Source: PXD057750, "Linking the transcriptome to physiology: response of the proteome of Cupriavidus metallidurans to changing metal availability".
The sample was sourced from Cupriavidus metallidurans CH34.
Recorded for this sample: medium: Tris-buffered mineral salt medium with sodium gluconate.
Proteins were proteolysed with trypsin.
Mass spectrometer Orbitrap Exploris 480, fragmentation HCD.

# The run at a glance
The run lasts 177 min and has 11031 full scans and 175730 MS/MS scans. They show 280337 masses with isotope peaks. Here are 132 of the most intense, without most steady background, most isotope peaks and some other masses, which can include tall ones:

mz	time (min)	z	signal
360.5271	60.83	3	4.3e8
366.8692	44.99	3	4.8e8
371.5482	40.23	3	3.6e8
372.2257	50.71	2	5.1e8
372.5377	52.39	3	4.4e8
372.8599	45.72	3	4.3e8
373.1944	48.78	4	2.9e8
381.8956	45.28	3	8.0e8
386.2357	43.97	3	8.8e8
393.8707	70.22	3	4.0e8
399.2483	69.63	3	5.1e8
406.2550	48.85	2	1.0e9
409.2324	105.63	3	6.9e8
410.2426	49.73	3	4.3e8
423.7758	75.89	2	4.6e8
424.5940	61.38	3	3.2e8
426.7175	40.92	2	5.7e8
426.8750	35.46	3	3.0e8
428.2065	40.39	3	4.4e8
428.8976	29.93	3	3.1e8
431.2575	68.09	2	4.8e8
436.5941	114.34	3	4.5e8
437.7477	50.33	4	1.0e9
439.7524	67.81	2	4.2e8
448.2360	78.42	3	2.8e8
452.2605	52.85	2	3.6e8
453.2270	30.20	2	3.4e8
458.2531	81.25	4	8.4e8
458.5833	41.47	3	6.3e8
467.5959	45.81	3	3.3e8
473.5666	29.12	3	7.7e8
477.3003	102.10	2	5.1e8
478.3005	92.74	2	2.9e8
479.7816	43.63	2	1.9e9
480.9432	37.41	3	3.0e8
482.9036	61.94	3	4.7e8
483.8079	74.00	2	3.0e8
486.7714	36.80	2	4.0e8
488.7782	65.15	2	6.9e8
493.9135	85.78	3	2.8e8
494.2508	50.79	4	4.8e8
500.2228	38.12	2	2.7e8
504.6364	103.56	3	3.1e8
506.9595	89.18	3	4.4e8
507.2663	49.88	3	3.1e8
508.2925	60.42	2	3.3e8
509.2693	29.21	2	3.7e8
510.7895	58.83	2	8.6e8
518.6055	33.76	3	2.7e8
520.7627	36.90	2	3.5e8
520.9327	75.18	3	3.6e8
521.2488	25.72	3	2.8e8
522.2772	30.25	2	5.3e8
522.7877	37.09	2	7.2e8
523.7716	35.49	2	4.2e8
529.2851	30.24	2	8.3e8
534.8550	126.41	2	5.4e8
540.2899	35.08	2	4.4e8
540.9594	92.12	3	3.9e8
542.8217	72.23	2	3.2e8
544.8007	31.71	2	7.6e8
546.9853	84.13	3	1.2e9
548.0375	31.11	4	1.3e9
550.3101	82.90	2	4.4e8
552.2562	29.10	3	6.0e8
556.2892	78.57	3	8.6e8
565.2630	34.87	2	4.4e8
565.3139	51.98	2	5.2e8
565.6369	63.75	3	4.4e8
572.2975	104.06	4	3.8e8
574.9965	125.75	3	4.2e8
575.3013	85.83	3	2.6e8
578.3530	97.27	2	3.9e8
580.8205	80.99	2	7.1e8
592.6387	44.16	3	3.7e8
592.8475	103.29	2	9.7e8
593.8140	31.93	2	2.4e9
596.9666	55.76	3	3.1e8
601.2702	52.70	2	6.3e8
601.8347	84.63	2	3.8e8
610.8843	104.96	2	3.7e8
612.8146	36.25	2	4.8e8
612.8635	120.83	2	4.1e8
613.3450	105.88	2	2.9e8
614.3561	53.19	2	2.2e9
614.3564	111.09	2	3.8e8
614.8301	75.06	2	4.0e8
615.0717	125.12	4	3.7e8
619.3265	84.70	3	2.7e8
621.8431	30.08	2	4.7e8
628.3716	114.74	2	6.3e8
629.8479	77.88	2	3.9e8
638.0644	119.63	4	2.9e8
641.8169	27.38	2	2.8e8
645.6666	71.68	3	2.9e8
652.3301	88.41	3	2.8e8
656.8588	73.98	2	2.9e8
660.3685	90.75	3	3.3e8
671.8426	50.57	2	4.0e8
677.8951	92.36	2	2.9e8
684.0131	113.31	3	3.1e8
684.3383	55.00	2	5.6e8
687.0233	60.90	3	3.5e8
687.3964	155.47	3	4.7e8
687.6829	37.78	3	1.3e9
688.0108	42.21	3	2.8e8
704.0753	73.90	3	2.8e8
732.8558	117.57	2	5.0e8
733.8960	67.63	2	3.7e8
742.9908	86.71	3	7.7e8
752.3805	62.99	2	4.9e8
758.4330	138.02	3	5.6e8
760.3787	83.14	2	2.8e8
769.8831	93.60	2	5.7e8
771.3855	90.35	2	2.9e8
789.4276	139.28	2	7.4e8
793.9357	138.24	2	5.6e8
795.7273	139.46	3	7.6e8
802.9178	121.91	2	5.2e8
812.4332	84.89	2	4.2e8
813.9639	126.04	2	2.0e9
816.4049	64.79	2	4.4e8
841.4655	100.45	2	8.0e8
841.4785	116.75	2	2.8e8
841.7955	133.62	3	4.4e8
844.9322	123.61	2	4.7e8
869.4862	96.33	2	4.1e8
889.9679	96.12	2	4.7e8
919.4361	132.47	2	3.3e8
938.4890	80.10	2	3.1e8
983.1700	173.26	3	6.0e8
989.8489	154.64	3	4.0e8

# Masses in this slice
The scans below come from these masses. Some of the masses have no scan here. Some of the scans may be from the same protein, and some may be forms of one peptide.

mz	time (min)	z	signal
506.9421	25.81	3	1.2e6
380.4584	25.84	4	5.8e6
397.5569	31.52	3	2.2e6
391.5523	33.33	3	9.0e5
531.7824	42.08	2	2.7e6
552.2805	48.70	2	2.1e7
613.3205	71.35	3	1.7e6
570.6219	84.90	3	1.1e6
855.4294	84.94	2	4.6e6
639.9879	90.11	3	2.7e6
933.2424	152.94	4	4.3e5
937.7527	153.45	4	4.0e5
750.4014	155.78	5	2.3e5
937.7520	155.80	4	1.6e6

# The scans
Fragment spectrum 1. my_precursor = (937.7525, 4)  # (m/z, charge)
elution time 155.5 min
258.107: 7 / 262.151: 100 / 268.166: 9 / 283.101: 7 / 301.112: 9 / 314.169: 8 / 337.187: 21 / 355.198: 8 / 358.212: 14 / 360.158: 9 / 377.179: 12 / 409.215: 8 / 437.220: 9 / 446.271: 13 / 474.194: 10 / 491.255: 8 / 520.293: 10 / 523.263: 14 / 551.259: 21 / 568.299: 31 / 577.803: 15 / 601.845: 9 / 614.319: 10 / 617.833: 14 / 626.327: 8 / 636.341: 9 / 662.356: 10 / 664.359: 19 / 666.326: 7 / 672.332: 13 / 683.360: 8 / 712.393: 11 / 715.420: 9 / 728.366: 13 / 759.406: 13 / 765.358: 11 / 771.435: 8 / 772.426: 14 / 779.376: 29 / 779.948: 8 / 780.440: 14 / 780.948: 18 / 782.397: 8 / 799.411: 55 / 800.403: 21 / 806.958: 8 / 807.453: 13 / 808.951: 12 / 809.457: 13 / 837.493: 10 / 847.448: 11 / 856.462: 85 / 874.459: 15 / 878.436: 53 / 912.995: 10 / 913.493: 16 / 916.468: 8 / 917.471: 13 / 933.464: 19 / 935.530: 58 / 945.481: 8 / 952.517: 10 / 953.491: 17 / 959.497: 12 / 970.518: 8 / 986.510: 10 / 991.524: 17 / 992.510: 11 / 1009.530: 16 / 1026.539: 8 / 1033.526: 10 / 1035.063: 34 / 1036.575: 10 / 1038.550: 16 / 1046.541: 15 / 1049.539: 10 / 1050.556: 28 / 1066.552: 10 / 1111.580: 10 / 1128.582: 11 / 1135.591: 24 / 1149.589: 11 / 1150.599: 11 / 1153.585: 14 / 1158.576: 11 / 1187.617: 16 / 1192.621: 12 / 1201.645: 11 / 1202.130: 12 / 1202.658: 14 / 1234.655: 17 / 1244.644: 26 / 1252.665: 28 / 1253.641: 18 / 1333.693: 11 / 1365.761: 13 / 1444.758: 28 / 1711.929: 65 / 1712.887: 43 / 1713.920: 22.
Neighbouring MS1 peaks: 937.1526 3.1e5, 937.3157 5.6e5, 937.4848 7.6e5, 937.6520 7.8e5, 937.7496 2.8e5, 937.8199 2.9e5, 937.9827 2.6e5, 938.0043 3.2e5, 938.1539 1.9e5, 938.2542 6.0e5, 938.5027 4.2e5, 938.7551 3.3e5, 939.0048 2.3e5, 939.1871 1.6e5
Marked peaks:
446.271 y4
935.530 y9
1050.556 y10 +N[Deamidated]
1187.617 y11 +H
1244.644 y12 +G
1444.758 y14 +SI
1711.929 y17 +PGI
856.462 y17^2+
912.995 y18^2+ +L
1035.063 y20^2+ +PF
614.319 b5
728.366 b6 +N
799.411 b7 +A
953.491 b9 +PG
1066.552 b10 +L
1153.585 b11 +S
1252.665 b12 +V
1365.761 b13 +I
1033.526 y10-NH3
847.448 y17-H2O^2+
1026.539 y20-NH3^2+
782.397 b7-NH3
878.436 b8-H2O
1049.539 b10-NH3
1135.591 b11-H2O
568.299 b11-H2O^2+
1234.655 b12-H2O
617.833 b12-H2O^2+
258.107 int(AGE)
268.166 int(PGL)
355.198 int(PGLS)
358.212 int(PFL)
913.493 y18^2+ 13C
Suggested sequence: YISHLNAPGLSVIGAGEPFLPGISIGHN[Deamidated]GTIAFGLTR
Confidence: fairly high
Lower-ranked matches: nothing close
Source protein: Penicillin amidase (Peptidase S45) (Rmet_5635, Q1LBI2)

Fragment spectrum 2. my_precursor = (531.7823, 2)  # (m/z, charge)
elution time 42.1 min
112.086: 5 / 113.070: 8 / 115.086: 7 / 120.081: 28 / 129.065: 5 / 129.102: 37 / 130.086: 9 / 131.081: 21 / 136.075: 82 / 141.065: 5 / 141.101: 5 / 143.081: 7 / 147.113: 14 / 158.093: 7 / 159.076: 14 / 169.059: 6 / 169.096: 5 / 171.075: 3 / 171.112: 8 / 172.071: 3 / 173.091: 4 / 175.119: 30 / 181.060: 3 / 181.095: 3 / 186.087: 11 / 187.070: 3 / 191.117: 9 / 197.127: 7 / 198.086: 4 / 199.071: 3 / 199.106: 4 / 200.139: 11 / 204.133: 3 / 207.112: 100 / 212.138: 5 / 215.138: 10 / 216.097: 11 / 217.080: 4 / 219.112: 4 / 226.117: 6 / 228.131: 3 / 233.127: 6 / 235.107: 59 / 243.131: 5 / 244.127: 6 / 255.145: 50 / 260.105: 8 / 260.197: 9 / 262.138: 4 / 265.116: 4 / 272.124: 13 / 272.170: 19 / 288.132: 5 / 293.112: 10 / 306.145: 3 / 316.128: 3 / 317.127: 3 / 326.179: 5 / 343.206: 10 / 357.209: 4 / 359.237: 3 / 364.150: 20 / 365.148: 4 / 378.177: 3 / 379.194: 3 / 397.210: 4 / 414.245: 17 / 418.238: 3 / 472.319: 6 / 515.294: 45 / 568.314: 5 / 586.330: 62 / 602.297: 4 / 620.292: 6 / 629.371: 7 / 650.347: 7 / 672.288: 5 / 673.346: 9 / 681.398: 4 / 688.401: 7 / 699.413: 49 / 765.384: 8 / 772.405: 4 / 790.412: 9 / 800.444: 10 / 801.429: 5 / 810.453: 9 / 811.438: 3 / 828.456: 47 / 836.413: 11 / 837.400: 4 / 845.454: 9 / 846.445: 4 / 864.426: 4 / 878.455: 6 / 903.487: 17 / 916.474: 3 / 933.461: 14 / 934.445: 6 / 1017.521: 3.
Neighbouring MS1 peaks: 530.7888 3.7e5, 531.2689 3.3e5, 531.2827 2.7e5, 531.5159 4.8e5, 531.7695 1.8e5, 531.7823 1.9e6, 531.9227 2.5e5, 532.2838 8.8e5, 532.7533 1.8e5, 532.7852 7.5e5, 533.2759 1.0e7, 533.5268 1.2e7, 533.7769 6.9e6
Marked peaks:
175.119 y1 +R
272.170 y2 +P
343.206 y3 +A
414.245 y4 +A
515.294 y5 +T
586.330 y6 +A
699.413 y7 +L
828.456 y8 +E
235.107 b2 +AY
364.150 b3 +E
158.093 y1-NH3
255.145 y2-NH3
326.179 y3-NH3
568.314 y6-H2O
681.398 y7-H2O
810.453 y8-H2O
207.112 a2
115.086 int(AA-CO)
141.101 int(AP-CO)
143.081 int(AA)
169.096 int(AP)
173.091 int(AT)
226.117 int(ATA-H2O)
244.127 int(ATA)
265.116 int(YE-CO)
293.112 int(YE)
112.086 Imm-R-NH3
136.075 Imm-Y
Suggested sequence: AYELATAAPR
Confidence: high
Lower-ranked matches: nothing close
Source protein: Penicillin amidase (Peptidase S45) (Rmet_5635, Q1LBI2)

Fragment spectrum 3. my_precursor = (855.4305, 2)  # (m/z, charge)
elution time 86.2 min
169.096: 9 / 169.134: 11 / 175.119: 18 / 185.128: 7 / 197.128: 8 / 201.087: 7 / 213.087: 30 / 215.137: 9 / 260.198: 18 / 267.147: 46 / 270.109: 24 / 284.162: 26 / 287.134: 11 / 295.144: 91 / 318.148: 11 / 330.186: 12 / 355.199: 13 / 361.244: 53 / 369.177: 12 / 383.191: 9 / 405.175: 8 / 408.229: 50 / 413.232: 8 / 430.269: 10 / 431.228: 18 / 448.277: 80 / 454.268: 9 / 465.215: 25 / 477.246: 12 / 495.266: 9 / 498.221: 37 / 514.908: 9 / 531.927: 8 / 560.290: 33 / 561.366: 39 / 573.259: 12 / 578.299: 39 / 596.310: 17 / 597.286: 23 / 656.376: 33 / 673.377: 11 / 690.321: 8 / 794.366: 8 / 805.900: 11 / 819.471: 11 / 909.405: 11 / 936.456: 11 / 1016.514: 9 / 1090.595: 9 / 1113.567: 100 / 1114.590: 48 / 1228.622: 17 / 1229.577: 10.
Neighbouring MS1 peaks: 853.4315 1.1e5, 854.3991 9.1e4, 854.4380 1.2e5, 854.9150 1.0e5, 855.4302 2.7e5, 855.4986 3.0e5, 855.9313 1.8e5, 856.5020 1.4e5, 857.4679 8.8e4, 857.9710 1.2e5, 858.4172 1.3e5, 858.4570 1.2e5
Marked peaks:
175.119 y1 +R
656.376 y6
1016.514 y9 +C[Carbamidomethyl]TV
1113.567 y10 +P
1228.622 y11 +D
805.900 y15^2+
197.128 b2 +VP
369.177 b4 +DG
597.286 b6 +LD
169.134 a2
284.162 a3
270.109 int(PDG)
383.191 int(PDGL)
498.221 int(PDGLD)
Suggested sequence: VPDGLDPC[Carbamidomethyl]TVPAAELR
Confidence: high
Lower-ranked matches: nothing close
Source protein: Penicillin amidase (Peptidase S45) (Rmet_5635, Q1LBI2)

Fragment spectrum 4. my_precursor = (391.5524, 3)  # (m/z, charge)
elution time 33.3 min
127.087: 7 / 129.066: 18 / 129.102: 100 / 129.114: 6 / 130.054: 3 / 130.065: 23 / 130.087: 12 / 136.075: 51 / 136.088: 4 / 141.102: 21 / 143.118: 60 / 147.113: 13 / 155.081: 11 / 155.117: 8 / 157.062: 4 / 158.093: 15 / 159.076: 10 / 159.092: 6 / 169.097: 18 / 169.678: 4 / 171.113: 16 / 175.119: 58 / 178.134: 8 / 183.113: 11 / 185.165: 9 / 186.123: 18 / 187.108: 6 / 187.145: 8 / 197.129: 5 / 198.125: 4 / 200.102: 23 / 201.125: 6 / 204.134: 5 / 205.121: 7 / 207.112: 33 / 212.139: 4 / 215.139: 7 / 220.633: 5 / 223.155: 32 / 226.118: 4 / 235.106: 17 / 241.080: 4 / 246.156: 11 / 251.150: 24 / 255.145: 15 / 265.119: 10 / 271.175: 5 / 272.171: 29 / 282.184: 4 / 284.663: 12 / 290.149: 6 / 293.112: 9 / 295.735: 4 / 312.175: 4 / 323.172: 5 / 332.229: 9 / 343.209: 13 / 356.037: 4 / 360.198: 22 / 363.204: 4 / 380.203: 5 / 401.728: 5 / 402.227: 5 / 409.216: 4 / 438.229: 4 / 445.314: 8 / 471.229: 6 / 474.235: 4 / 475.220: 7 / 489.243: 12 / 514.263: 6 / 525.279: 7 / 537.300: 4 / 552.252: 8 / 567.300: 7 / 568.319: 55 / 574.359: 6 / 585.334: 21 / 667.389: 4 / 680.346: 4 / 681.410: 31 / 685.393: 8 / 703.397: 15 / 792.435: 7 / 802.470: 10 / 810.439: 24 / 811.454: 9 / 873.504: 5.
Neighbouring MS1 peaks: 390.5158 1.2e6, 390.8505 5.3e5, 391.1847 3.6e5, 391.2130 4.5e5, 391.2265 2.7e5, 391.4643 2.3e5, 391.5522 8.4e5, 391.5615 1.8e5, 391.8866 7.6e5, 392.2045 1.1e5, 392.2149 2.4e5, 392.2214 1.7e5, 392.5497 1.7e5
Compared with scan 2, the neutral mass is about 110.09 Da heavier. Recurring here: that scan's y1, y2 and y3.
Marked peaks:
175.119 y1 +R
272.171 y2 +P
343.209 y3 +A
568.319 y6 +AT[Dehydrated]A
284.663 y6^2+
681.410 y7 +L
810.439 y8 +E
363.204 b3 +KAY
380.203 b7^2+
158.093 y1-NH3
255.145 y2-NH3
792.435 y8-H2O
514.263 y10-NH3^2+
183.113 b2-NH3
474.235 b4-H2O
475.220 b4-NH3
226.118 int(AT[Dehydrated]A)
323.172 int(T[Dehydrated]AAP)
129.114 Imm-R
136.075 Imm-Y
Suggested sequence: KAYELAT[Dehydrated]AAPR
Confidence: fairly high
Lower-ranked matches: nothing close
Source protein: Penicillin amidase (Peptidase S45) (Rmet_5635, Q1LBI2)

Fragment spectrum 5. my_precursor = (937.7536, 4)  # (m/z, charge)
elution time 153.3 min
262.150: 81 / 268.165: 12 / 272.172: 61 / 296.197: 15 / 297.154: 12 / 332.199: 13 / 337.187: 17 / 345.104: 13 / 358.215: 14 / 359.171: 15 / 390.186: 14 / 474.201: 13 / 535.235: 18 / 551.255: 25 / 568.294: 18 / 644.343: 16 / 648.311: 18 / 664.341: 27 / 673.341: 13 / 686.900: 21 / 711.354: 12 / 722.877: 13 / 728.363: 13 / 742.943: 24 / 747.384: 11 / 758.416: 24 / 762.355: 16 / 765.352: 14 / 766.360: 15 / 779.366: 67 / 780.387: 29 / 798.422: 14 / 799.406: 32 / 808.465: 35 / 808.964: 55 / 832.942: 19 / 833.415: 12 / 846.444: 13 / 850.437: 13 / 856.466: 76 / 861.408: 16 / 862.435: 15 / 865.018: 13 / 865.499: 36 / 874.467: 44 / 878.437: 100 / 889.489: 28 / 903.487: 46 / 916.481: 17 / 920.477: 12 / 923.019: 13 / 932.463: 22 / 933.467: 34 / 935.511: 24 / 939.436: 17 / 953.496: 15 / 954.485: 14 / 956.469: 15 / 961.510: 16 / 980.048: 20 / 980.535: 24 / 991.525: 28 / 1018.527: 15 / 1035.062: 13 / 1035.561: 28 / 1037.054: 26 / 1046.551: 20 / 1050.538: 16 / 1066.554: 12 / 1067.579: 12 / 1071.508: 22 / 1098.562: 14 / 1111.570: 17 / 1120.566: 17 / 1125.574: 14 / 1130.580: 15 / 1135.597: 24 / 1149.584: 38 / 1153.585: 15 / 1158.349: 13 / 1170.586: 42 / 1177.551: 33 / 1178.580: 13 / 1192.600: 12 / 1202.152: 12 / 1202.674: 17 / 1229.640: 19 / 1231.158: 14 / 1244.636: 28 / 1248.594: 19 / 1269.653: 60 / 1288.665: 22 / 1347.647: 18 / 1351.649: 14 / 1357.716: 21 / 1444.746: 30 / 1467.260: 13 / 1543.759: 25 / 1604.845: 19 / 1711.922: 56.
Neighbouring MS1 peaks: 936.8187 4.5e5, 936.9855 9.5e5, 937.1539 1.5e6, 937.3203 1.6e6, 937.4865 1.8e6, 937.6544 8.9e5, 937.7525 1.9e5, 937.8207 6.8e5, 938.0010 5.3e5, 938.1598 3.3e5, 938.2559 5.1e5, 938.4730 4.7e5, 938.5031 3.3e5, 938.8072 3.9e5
The same precursor as scan 1, but 2 min earlier. Shared peaks include that scan's b10, b11, y10, y12, y14, y17, y17^2+ and y20^2+.
Marked peaks:
1050.538 y10
1244.636 y12 +GH
1357.716 y13 +I
1444.746 y14 +S
722.877 y14^2+
1711.922 y17 +PGI
856.466 y17^2+
1035.062 y20^2+ +PFL
728.363 b6
799.406 b7 +A
953.496 b9 +PG
1066.554 b10 +L
1153.585 b11 +S
1067.579 b21^2+
1120.566 b34^3+
1170.586 y11-NH3
711.354 b6-NH3
878.437 b8-H2O
1135.597 b11-H2O
568.294 b11-H2O^2+
268.165 int(PGL)
1035.561 y20^2+ 13C
Suggested sequence: YISHLNAPGLSVIGAGEPFLPGISIGHN[Deamidated]GTIAFGLTR
Confidence: fairly high
Lower-ranked matches: nothing close
Source protein: Penicillin amidase (Peptidase S45) (Rmet_5635, Q1LBI2)

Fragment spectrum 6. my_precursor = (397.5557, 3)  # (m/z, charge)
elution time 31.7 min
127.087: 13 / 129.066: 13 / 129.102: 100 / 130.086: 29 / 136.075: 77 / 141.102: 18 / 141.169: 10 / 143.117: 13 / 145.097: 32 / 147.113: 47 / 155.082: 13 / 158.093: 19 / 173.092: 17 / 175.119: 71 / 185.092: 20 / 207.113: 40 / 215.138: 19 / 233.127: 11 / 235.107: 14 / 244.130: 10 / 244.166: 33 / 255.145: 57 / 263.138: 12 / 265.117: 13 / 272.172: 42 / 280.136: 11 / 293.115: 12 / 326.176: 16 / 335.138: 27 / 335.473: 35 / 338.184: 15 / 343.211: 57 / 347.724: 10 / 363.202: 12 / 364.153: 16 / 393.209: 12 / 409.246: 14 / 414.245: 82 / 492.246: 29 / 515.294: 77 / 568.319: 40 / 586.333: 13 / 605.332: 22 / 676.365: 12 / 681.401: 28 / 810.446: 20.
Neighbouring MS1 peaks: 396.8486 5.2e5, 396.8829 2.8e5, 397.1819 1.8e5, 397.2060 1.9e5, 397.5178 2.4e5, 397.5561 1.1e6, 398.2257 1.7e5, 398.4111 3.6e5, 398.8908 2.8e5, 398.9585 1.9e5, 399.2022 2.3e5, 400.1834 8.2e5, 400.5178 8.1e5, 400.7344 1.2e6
Relative to scan 4, this peptide measures about 18.01 Da heavier. Recurring here: scan 4's b3, y1, y2 and y3. Moved by the same mass: scan 4's y6 to 586.333.
Marked peaks:
175.119 y1 +R
272.172 y2 +P
343.211 y3 +A
414.245 y4 +A
515.294 y5 +T
586.333 y6 +A
363.202 b3 +KAY
492.246 b4 +E
605.332 b5 +L
676.365 b6 +A
158.093 y1-NH3
255.145 y2-NH3
568.319 y6-H2O
681.401 y7-H2O
810.446 y8-H2O
145.097 int(AT-CO)
155.082 int(AT-H2O)
173.092 int(AT)
207.113 int(AY-CO)
235.107 int(AY)
244.130 int(ATA)
265.117 int(YE-CO)
293.115 int(YE)
364.153 int(AYE)
136.075 Imm-Y
Suggested sequence: KAYELATAAPR
Confidence: high
Lower-ranked matches: nothing close
Source protein: Penicillin amidase (Peptidase S45) (Rmet_5635, Q1LBI2)

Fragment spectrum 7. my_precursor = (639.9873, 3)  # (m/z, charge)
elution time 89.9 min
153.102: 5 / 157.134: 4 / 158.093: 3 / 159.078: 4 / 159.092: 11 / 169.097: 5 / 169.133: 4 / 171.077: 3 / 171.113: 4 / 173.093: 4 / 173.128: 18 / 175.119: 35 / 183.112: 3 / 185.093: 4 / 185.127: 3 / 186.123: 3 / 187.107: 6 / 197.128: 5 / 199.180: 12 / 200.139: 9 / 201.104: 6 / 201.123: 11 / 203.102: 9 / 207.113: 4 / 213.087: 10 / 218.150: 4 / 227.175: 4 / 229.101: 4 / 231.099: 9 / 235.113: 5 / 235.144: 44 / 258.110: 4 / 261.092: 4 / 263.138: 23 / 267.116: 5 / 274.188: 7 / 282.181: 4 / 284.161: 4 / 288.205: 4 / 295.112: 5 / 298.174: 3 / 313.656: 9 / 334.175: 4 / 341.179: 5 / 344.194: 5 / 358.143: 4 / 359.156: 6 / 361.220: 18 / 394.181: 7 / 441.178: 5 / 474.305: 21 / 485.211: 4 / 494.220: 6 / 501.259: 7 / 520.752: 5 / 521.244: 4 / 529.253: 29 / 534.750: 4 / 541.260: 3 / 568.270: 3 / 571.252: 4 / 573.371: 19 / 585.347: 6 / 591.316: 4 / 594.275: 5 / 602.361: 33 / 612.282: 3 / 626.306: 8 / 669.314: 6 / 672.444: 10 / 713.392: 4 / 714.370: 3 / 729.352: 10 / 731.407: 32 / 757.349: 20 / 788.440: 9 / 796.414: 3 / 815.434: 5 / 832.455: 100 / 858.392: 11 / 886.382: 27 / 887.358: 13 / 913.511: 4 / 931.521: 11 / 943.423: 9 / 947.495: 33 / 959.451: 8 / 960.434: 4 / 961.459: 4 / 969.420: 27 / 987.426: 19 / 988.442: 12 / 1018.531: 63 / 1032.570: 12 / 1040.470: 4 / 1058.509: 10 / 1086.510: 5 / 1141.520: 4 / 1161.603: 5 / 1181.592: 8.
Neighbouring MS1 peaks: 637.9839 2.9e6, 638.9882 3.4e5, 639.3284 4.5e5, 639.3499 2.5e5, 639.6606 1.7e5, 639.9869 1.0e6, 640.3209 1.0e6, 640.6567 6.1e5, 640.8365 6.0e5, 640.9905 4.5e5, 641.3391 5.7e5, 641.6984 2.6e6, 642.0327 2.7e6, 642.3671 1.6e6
Marked peaks:
175.119 y1 +R
274.188 y2 +V
361.220 y3 +S
474.305 y4 +I
602.361 y5 +Q
731.407 y6 +E
832.455 y7 +T
931.521 y8 +V
1032.570 y9 +T
1161.603 y10 +E
529.253 b4
626.306 b5 +P
313.656 b5^2+
757.349 b6 +M
886.382 b7 +E
987.426 b8 +T
494.220 b8^2+
1086.510 b9 +V
594.275 b10^2+ +T
158.093 y1-NH3
344.194 y3-NH3
713.392 y6-H2O
714.370 y6-NH3
815.434 y7-NH3
913.511 y8-H2O
969.420 b8-H2O
485.211 b8-H2O^2+
534.750 b9-H2O^2+
501.259 a4
729.352 a6
858.392 a7
1058.509 a9
169.097 int(SV-H2O)
173.128 int(TV-CO)
183.112 int(TV-H2O)
187.107 int(SV)
201.123 int(TV)
203.102 int(ET-CO)
213.087 int(ET-H2O)
229.101 int(PM)
231.099 int(ET)
258.110 int(EQ)
261.092 int(ME)
358.143 int(EPM)
359.156 int(TEQ)
159.092 Imm-W
Suggested sequence: GRWEPMETVTEQISVR
Confidence: high
Lower-ranked matches: nothing close
Source protein: Penicillin amidase (Peptidase S45) (Rmet_5635, Q1LBI2)

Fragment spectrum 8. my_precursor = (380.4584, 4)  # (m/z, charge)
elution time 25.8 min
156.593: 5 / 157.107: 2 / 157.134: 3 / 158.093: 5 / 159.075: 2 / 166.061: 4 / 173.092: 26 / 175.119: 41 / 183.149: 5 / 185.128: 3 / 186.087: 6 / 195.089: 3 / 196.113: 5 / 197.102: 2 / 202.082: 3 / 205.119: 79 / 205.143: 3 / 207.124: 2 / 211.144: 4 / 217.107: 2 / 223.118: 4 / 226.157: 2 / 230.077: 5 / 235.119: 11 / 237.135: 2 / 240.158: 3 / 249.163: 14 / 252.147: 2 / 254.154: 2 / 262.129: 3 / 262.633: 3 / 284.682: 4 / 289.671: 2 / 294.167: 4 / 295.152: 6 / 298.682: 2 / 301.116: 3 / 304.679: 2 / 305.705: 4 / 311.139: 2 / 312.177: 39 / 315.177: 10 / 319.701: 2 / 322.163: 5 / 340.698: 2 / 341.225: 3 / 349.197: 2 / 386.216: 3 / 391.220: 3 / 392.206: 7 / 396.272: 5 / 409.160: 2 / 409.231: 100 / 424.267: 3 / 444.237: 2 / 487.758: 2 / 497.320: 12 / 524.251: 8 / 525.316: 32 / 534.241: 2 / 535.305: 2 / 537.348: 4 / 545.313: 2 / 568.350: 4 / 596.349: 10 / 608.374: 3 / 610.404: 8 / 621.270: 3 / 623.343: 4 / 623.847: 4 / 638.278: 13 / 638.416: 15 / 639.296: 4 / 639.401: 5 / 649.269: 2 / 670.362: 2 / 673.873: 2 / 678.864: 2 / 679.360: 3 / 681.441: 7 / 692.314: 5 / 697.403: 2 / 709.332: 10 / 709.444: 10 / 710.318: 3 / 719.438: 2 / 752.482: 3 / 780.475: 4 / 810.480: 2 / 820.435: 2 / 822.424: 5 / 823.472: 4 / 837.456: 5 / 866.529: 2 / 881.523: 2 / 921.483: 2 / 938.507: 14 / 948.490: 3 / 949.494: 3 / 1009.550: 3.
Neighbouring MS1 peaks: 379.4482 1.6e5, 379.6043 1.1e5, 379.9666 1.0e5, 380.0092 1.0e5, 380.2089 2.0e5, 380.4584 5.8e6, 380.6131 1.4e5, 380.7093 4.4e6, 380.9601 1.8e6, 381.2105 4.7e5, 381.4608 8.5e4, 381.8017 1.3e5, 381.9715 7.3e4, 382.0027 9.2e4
Marked peaks:
175.119 y1 +R
312.177 y2 +H
156.593 y2^2+
409.231 y3 +P
205.119 y3^2+
524.251 y4 +D
262.633 y4^2+
709.332 y6 +AN
822.424 y7 +L
623.343 y11^2+
673.873 y12^2+ +T
173.092 b2 +TA
697.403 b7
349.197 b7^2+
810.480 b8 +L
881.523 b9 +A
157.107 y1-H2O
158.093 y1-NH3
294.167 y2-H2O
295.152 y2-NH3
391.220 y3-H2O
392.206 y3-NH3
621.270 y5-NH3
311.139 y5-NH3^2+
692.314 y6-NH3
157.134 int(LA-CO)
159.075 int(TG)
183.149 int(PI-CO)
185.128 int(LA)
186.087 int(AN)
202.082 int(ND-CO)
207.124 int(PH-CO)
211.144 int(PI)
230.077 int(ND)
235.119 int(PH)
301.116 int(AND)
315.177 int(TGR)
386.216 int(ATGR)
424.267 int(GRPI)
623.847 y11^2+ 13C
Suggested sequence: TATGRPILANDPHR
Confidence: high
Lower-ranked matches: nothing close
Source protein: Penicillin amidase (Peptidase S45) (Rmet_5635, Q1LBI2)

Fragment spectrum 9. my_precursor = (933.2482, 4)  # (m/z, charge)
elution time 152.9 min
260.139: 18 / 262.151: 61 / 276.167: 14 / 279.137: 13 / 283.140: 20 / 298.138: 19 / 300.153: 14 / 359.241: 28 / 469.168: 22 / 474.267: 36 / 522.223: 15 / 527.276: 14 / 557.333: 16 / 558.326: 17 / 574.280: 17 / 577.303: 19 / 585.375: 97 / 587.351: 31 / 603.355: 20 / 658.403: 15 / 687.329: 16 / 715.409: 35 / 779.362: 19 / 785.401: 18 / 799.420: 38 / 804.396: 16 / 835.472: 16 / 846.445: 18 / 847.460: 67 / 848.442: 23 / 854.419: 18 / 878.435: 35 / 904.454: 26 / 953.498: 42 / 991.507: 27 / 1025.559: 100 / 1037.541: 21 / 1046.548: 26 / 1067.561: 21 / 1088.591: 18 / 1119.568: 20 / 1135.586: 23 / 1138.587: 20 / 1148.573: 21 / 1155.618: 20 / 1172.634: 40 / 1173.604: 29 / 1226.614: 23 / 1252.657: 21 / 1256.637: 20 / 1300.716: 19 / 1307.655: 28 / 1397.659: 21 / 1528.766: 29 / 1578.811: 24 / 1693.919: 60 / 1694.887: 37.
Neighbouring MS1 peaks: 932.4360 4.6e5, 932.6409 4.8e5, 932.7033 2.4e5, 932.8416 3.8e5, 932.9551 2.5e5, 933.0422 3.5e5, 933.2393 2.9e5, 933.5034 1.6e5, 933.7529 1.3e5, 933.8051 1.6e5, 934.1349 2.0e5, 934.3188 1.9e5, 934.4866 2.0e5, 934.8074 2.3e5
Marked peaks:
276.167 y2 +TR
1226.614 y12
1693.919 y17
847.460 y17^2+
799.420 b7
953.498 b9 +PG
577.303 b11^2+ +LS
1252.657 b12 +V
1067.561 b21^2+
1046.548 b32^3+
1578.811 y16-H2O
878.435 b8-H2O
1135.586 b11-H2O
283.140 int(NAP)
Suggested sequence: YISHLNAPGLSVIGAGEPFLPGISIGHN[Ammonia-loss]GTIAFGLTR
Confidence: very low
Lower-ranked matches: nothing close
Source protein: Penicillin amidase (Peptidase S45) (Rmet_5635, Q1LBI2), if the peptide is right

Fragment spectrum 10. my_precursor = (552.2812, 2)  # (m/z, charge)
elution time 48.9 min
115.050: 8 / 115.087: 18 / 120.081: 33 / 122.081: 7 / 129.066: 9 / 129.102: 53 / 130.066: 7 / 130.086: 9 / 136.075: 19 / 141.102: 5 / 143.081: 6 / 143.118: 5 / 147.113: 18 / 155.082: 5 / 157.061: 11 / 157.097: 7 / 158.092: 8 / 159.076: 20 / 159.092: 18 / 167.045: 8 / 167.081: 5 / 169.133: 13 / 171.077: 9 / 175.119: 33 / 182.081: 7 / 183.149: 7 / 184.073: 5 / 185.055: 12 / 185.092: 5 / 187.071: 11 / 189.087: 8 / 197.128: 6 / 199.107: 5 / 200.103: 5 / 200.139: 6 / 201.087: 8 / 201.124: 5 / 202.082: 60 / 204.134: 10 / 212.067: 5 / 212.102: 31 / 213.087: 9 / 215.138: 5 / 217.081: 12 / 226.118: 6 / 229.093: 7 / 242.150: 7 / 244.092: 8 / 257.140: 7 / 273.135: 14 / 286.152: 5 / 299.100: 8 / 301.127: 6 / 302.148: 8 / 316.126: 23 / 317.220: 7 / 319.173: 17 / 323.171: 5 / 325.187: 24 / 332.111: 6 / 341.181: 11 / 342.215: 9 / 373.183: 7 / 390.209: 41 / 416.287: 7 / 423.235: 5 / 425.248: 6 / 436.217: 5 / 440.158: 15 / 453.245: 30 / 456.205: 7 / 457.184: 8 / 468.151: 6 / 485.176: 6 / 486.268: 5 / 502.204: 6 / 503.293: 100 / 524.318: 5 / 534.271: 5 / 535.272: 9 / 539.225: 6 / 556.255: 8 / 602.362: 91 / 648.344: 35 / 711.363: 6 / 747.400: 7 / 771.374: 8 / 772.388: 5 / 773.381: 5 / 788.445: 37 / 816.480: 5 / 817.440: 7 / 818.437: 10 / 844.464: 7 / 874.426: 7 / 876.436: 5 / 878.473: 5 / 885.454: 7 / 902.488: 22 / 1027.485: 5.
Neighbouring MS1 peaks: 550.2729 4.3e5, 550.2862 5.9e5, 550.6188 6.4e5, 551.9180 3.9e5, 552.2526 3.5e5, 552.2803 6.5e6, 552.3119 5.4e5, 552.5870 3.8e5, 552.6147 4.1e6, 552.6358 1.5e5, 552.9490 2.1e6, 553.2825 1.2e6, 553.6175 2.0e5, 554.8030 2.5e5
Marked peaks:
175.119 y1 +R
319.173 y3 +GS
390.209 y4 +A
503.293 y5 +I
602.362 y6 +V
788.445 y7 +W
902.488 y8 +N
202.082 b2 +SN
316.126 b3 +N
502.204 b4 +W
158.092 y1-NH3
302.148 y3-NH3
373.183 y4-NH3
486.268 y5-NH3
885.454 y8-NH3
184.073 b2-H2O
185.055 b2-NH3
299.100 b3-NH3
485.176 b4-NH3
242.150 int(IAG)
159.092 Imm-W
Suggested sequence: SNNWVIAGSR
Confidence: high
Lower-ranked matches: nothing close
Source protein: Penicillin amidase (Peptidase S45) (Rmet_5635, Q1LBI2)

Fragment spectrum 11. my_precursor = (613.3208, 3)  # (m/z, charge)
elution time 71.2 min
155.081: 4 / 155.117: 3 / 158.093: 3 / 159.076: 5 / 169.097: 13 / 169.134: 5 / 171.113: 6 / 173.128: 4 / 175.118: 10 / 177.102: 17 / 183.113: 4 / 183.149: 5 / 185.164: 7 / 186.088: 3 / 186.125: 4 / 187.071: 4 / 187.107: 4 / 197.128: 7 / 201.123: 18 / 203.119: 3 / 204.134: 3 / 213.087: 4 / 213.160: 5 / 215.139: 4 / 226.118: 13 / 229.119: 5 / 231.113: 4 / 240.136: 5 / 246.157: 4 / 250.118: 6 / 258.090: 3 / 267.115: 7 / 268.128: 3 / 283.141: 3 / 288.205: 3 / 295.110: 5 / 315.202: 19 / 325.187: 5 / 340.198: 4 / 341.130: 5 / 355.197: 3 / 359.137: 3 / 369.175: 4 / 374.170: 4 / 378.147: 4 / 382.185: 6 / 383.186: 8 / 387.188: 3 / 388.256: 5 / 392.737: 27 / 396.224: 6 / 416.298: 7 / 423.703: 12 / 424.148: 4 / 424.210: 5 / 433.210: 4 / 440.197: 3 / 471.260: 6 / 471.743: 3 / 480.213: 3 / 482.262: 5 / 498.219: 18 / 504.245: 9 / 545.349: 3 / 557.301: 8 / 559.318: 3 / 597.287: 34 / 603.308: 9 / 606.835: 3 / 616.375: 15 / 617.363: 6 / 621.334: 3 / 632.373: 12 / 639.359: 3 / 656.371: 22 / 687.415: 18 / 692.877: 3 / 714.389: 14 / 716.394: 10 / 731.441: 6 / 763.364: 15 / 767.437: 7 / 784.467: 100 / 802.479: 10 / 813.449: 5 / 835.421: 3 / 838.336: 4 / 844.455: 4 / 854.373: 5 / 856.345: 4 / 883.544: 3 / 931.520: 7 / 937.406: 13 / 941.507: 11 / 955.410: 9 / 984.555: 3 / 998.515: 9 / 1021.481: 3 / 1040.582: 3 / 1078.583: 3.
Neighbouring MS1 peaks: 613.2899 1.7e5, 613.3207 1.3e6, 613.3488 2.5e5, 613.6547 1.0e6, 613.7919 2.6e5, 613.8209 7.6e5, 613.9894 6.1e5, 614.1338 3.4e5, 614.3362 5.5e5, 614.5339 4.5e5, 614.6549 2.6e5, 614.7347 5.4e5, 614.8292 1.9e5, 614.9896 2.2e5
Against scan 3, the neutral mass is about 128.09 Da heavier. Recurring here: scan 3's b2, b4 and b6. Moved by the same mass: that scan's y6 to 784.467 (y7 here).
Marked peaks:
416.298 y3 +LRK
545.349 y4 +E
616.375 y5 +A
687.415 y6 +A
784.467 y7 +P
392.737 y7^2+
883.544 y8 +V
621.334 y11^2+ +PC[Carbamidomethyl]T
197.128 b2 +VP
369.175 b4 +DG
482.262 b5 +L
597.287 b6 +D
854.373 b8 +PC[Carbamidomethyl]
955.410 b9 +T
767.437 y7-NH3
937.406 b9-H2O
169.134 a2
240.136 int(PAA)
341.130 int(PC[Carbamidomethyl]T-H2O)
359.137 int(PC[Carbamidomethyl]T)
498.219 int(PDGLD)
Suggested sequence: VPDGLDPC[Carbamidomethyl]TVPAAELRK
Confidence: high
Lower-ranked matches: nothing close
Source protein: Penicillin amidase (Peptidase S45) (Rmet_5635, Q1LBI2)

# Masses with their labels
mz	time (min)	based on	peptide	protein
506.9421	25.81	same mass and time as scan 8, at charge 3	TATGRPILANDPHR	Penicillin amidase (Peptidase S45) (Q1LBI2)
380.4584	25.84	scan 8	TATGRPILANDPHR	Penicillin amidase (Peptidase S45) (Q1LBI2)
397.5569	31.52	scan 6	KAYELATAAPR	Penicillin amidase (Peptidase S45) (Q1LBI2)
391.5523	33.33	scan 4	KAYELAT[Dehydrated]AAPR	Penicillin amidase (Peptidase S45) (Q1LBI2)
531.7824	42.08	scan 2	AYELATAAPR	Penicillin amidase (Peptidase S45) (Q1LBI2)
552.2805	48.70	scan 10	SNNWVIAGSR	Penicillin amidase (Peptidase S45) (Q1LBI2)
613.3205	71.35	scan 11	VPDGLDPC[Carbamidomethyl]TVPAAELRK	Penicillin amidase (Peptidase S45) (Q1LBI2)
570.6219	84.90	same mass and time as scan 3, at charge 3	VPDGLDPC[Carbamidomethyl]TVPAAELR	Penicillin amidase (Peptidase S45) (Q1LBI2)
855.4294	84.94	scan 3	VPDGLDPC[Carbamidomethyl]TVPAAELR	Penicillin amidase (Peptidase S45) (Q1LBI2)
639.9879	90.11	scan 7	GRWEPMETVTEQISVR	Penicillin amidase (Peptidase S45) (Q1LBI2)
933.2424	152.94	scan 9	YISHLNAPGLSVIGAGEPFLPGISIGHN[Ammonia-loss]GTIAFGLTR (only a guess)	Penicillin amidase (Peptidase S45) (Q1LBI2), if the peptide is right
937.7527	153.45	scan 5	YISHLNAPGLSVIGAGEPFLPGISIGHN[Deamidated]GTIAFGLTR	Penicillin amidase (Peptidase S45) (Q1LBI2)
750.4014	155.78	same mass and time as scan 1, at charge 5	YISHLNAPGLSVIGAGEPFLPGISIGHN[Deamidated]GTIAFGLTR	Penicillin amidase (Peptidase S45) (Q1LBI2)
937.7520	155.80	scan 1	YISHLNAPGLSVIGAGEPFLPGISIGHN[Deamidated]GTIAFGLTR	Penicillin amidase (Peptidase S45) (Q1LBI2)

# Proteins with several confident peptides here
- Scans 1, 2, 3, 4, 5, 6, 7, 8, 10 and 11: 8 peptides of Penicillin amidase (Peptidase S45) (Rmet_5635, Q1LBI2). These scans cover residues 216-242, 278-301, 310-346 and 371-386 of its 812 residues. Scan 9 may belong here too.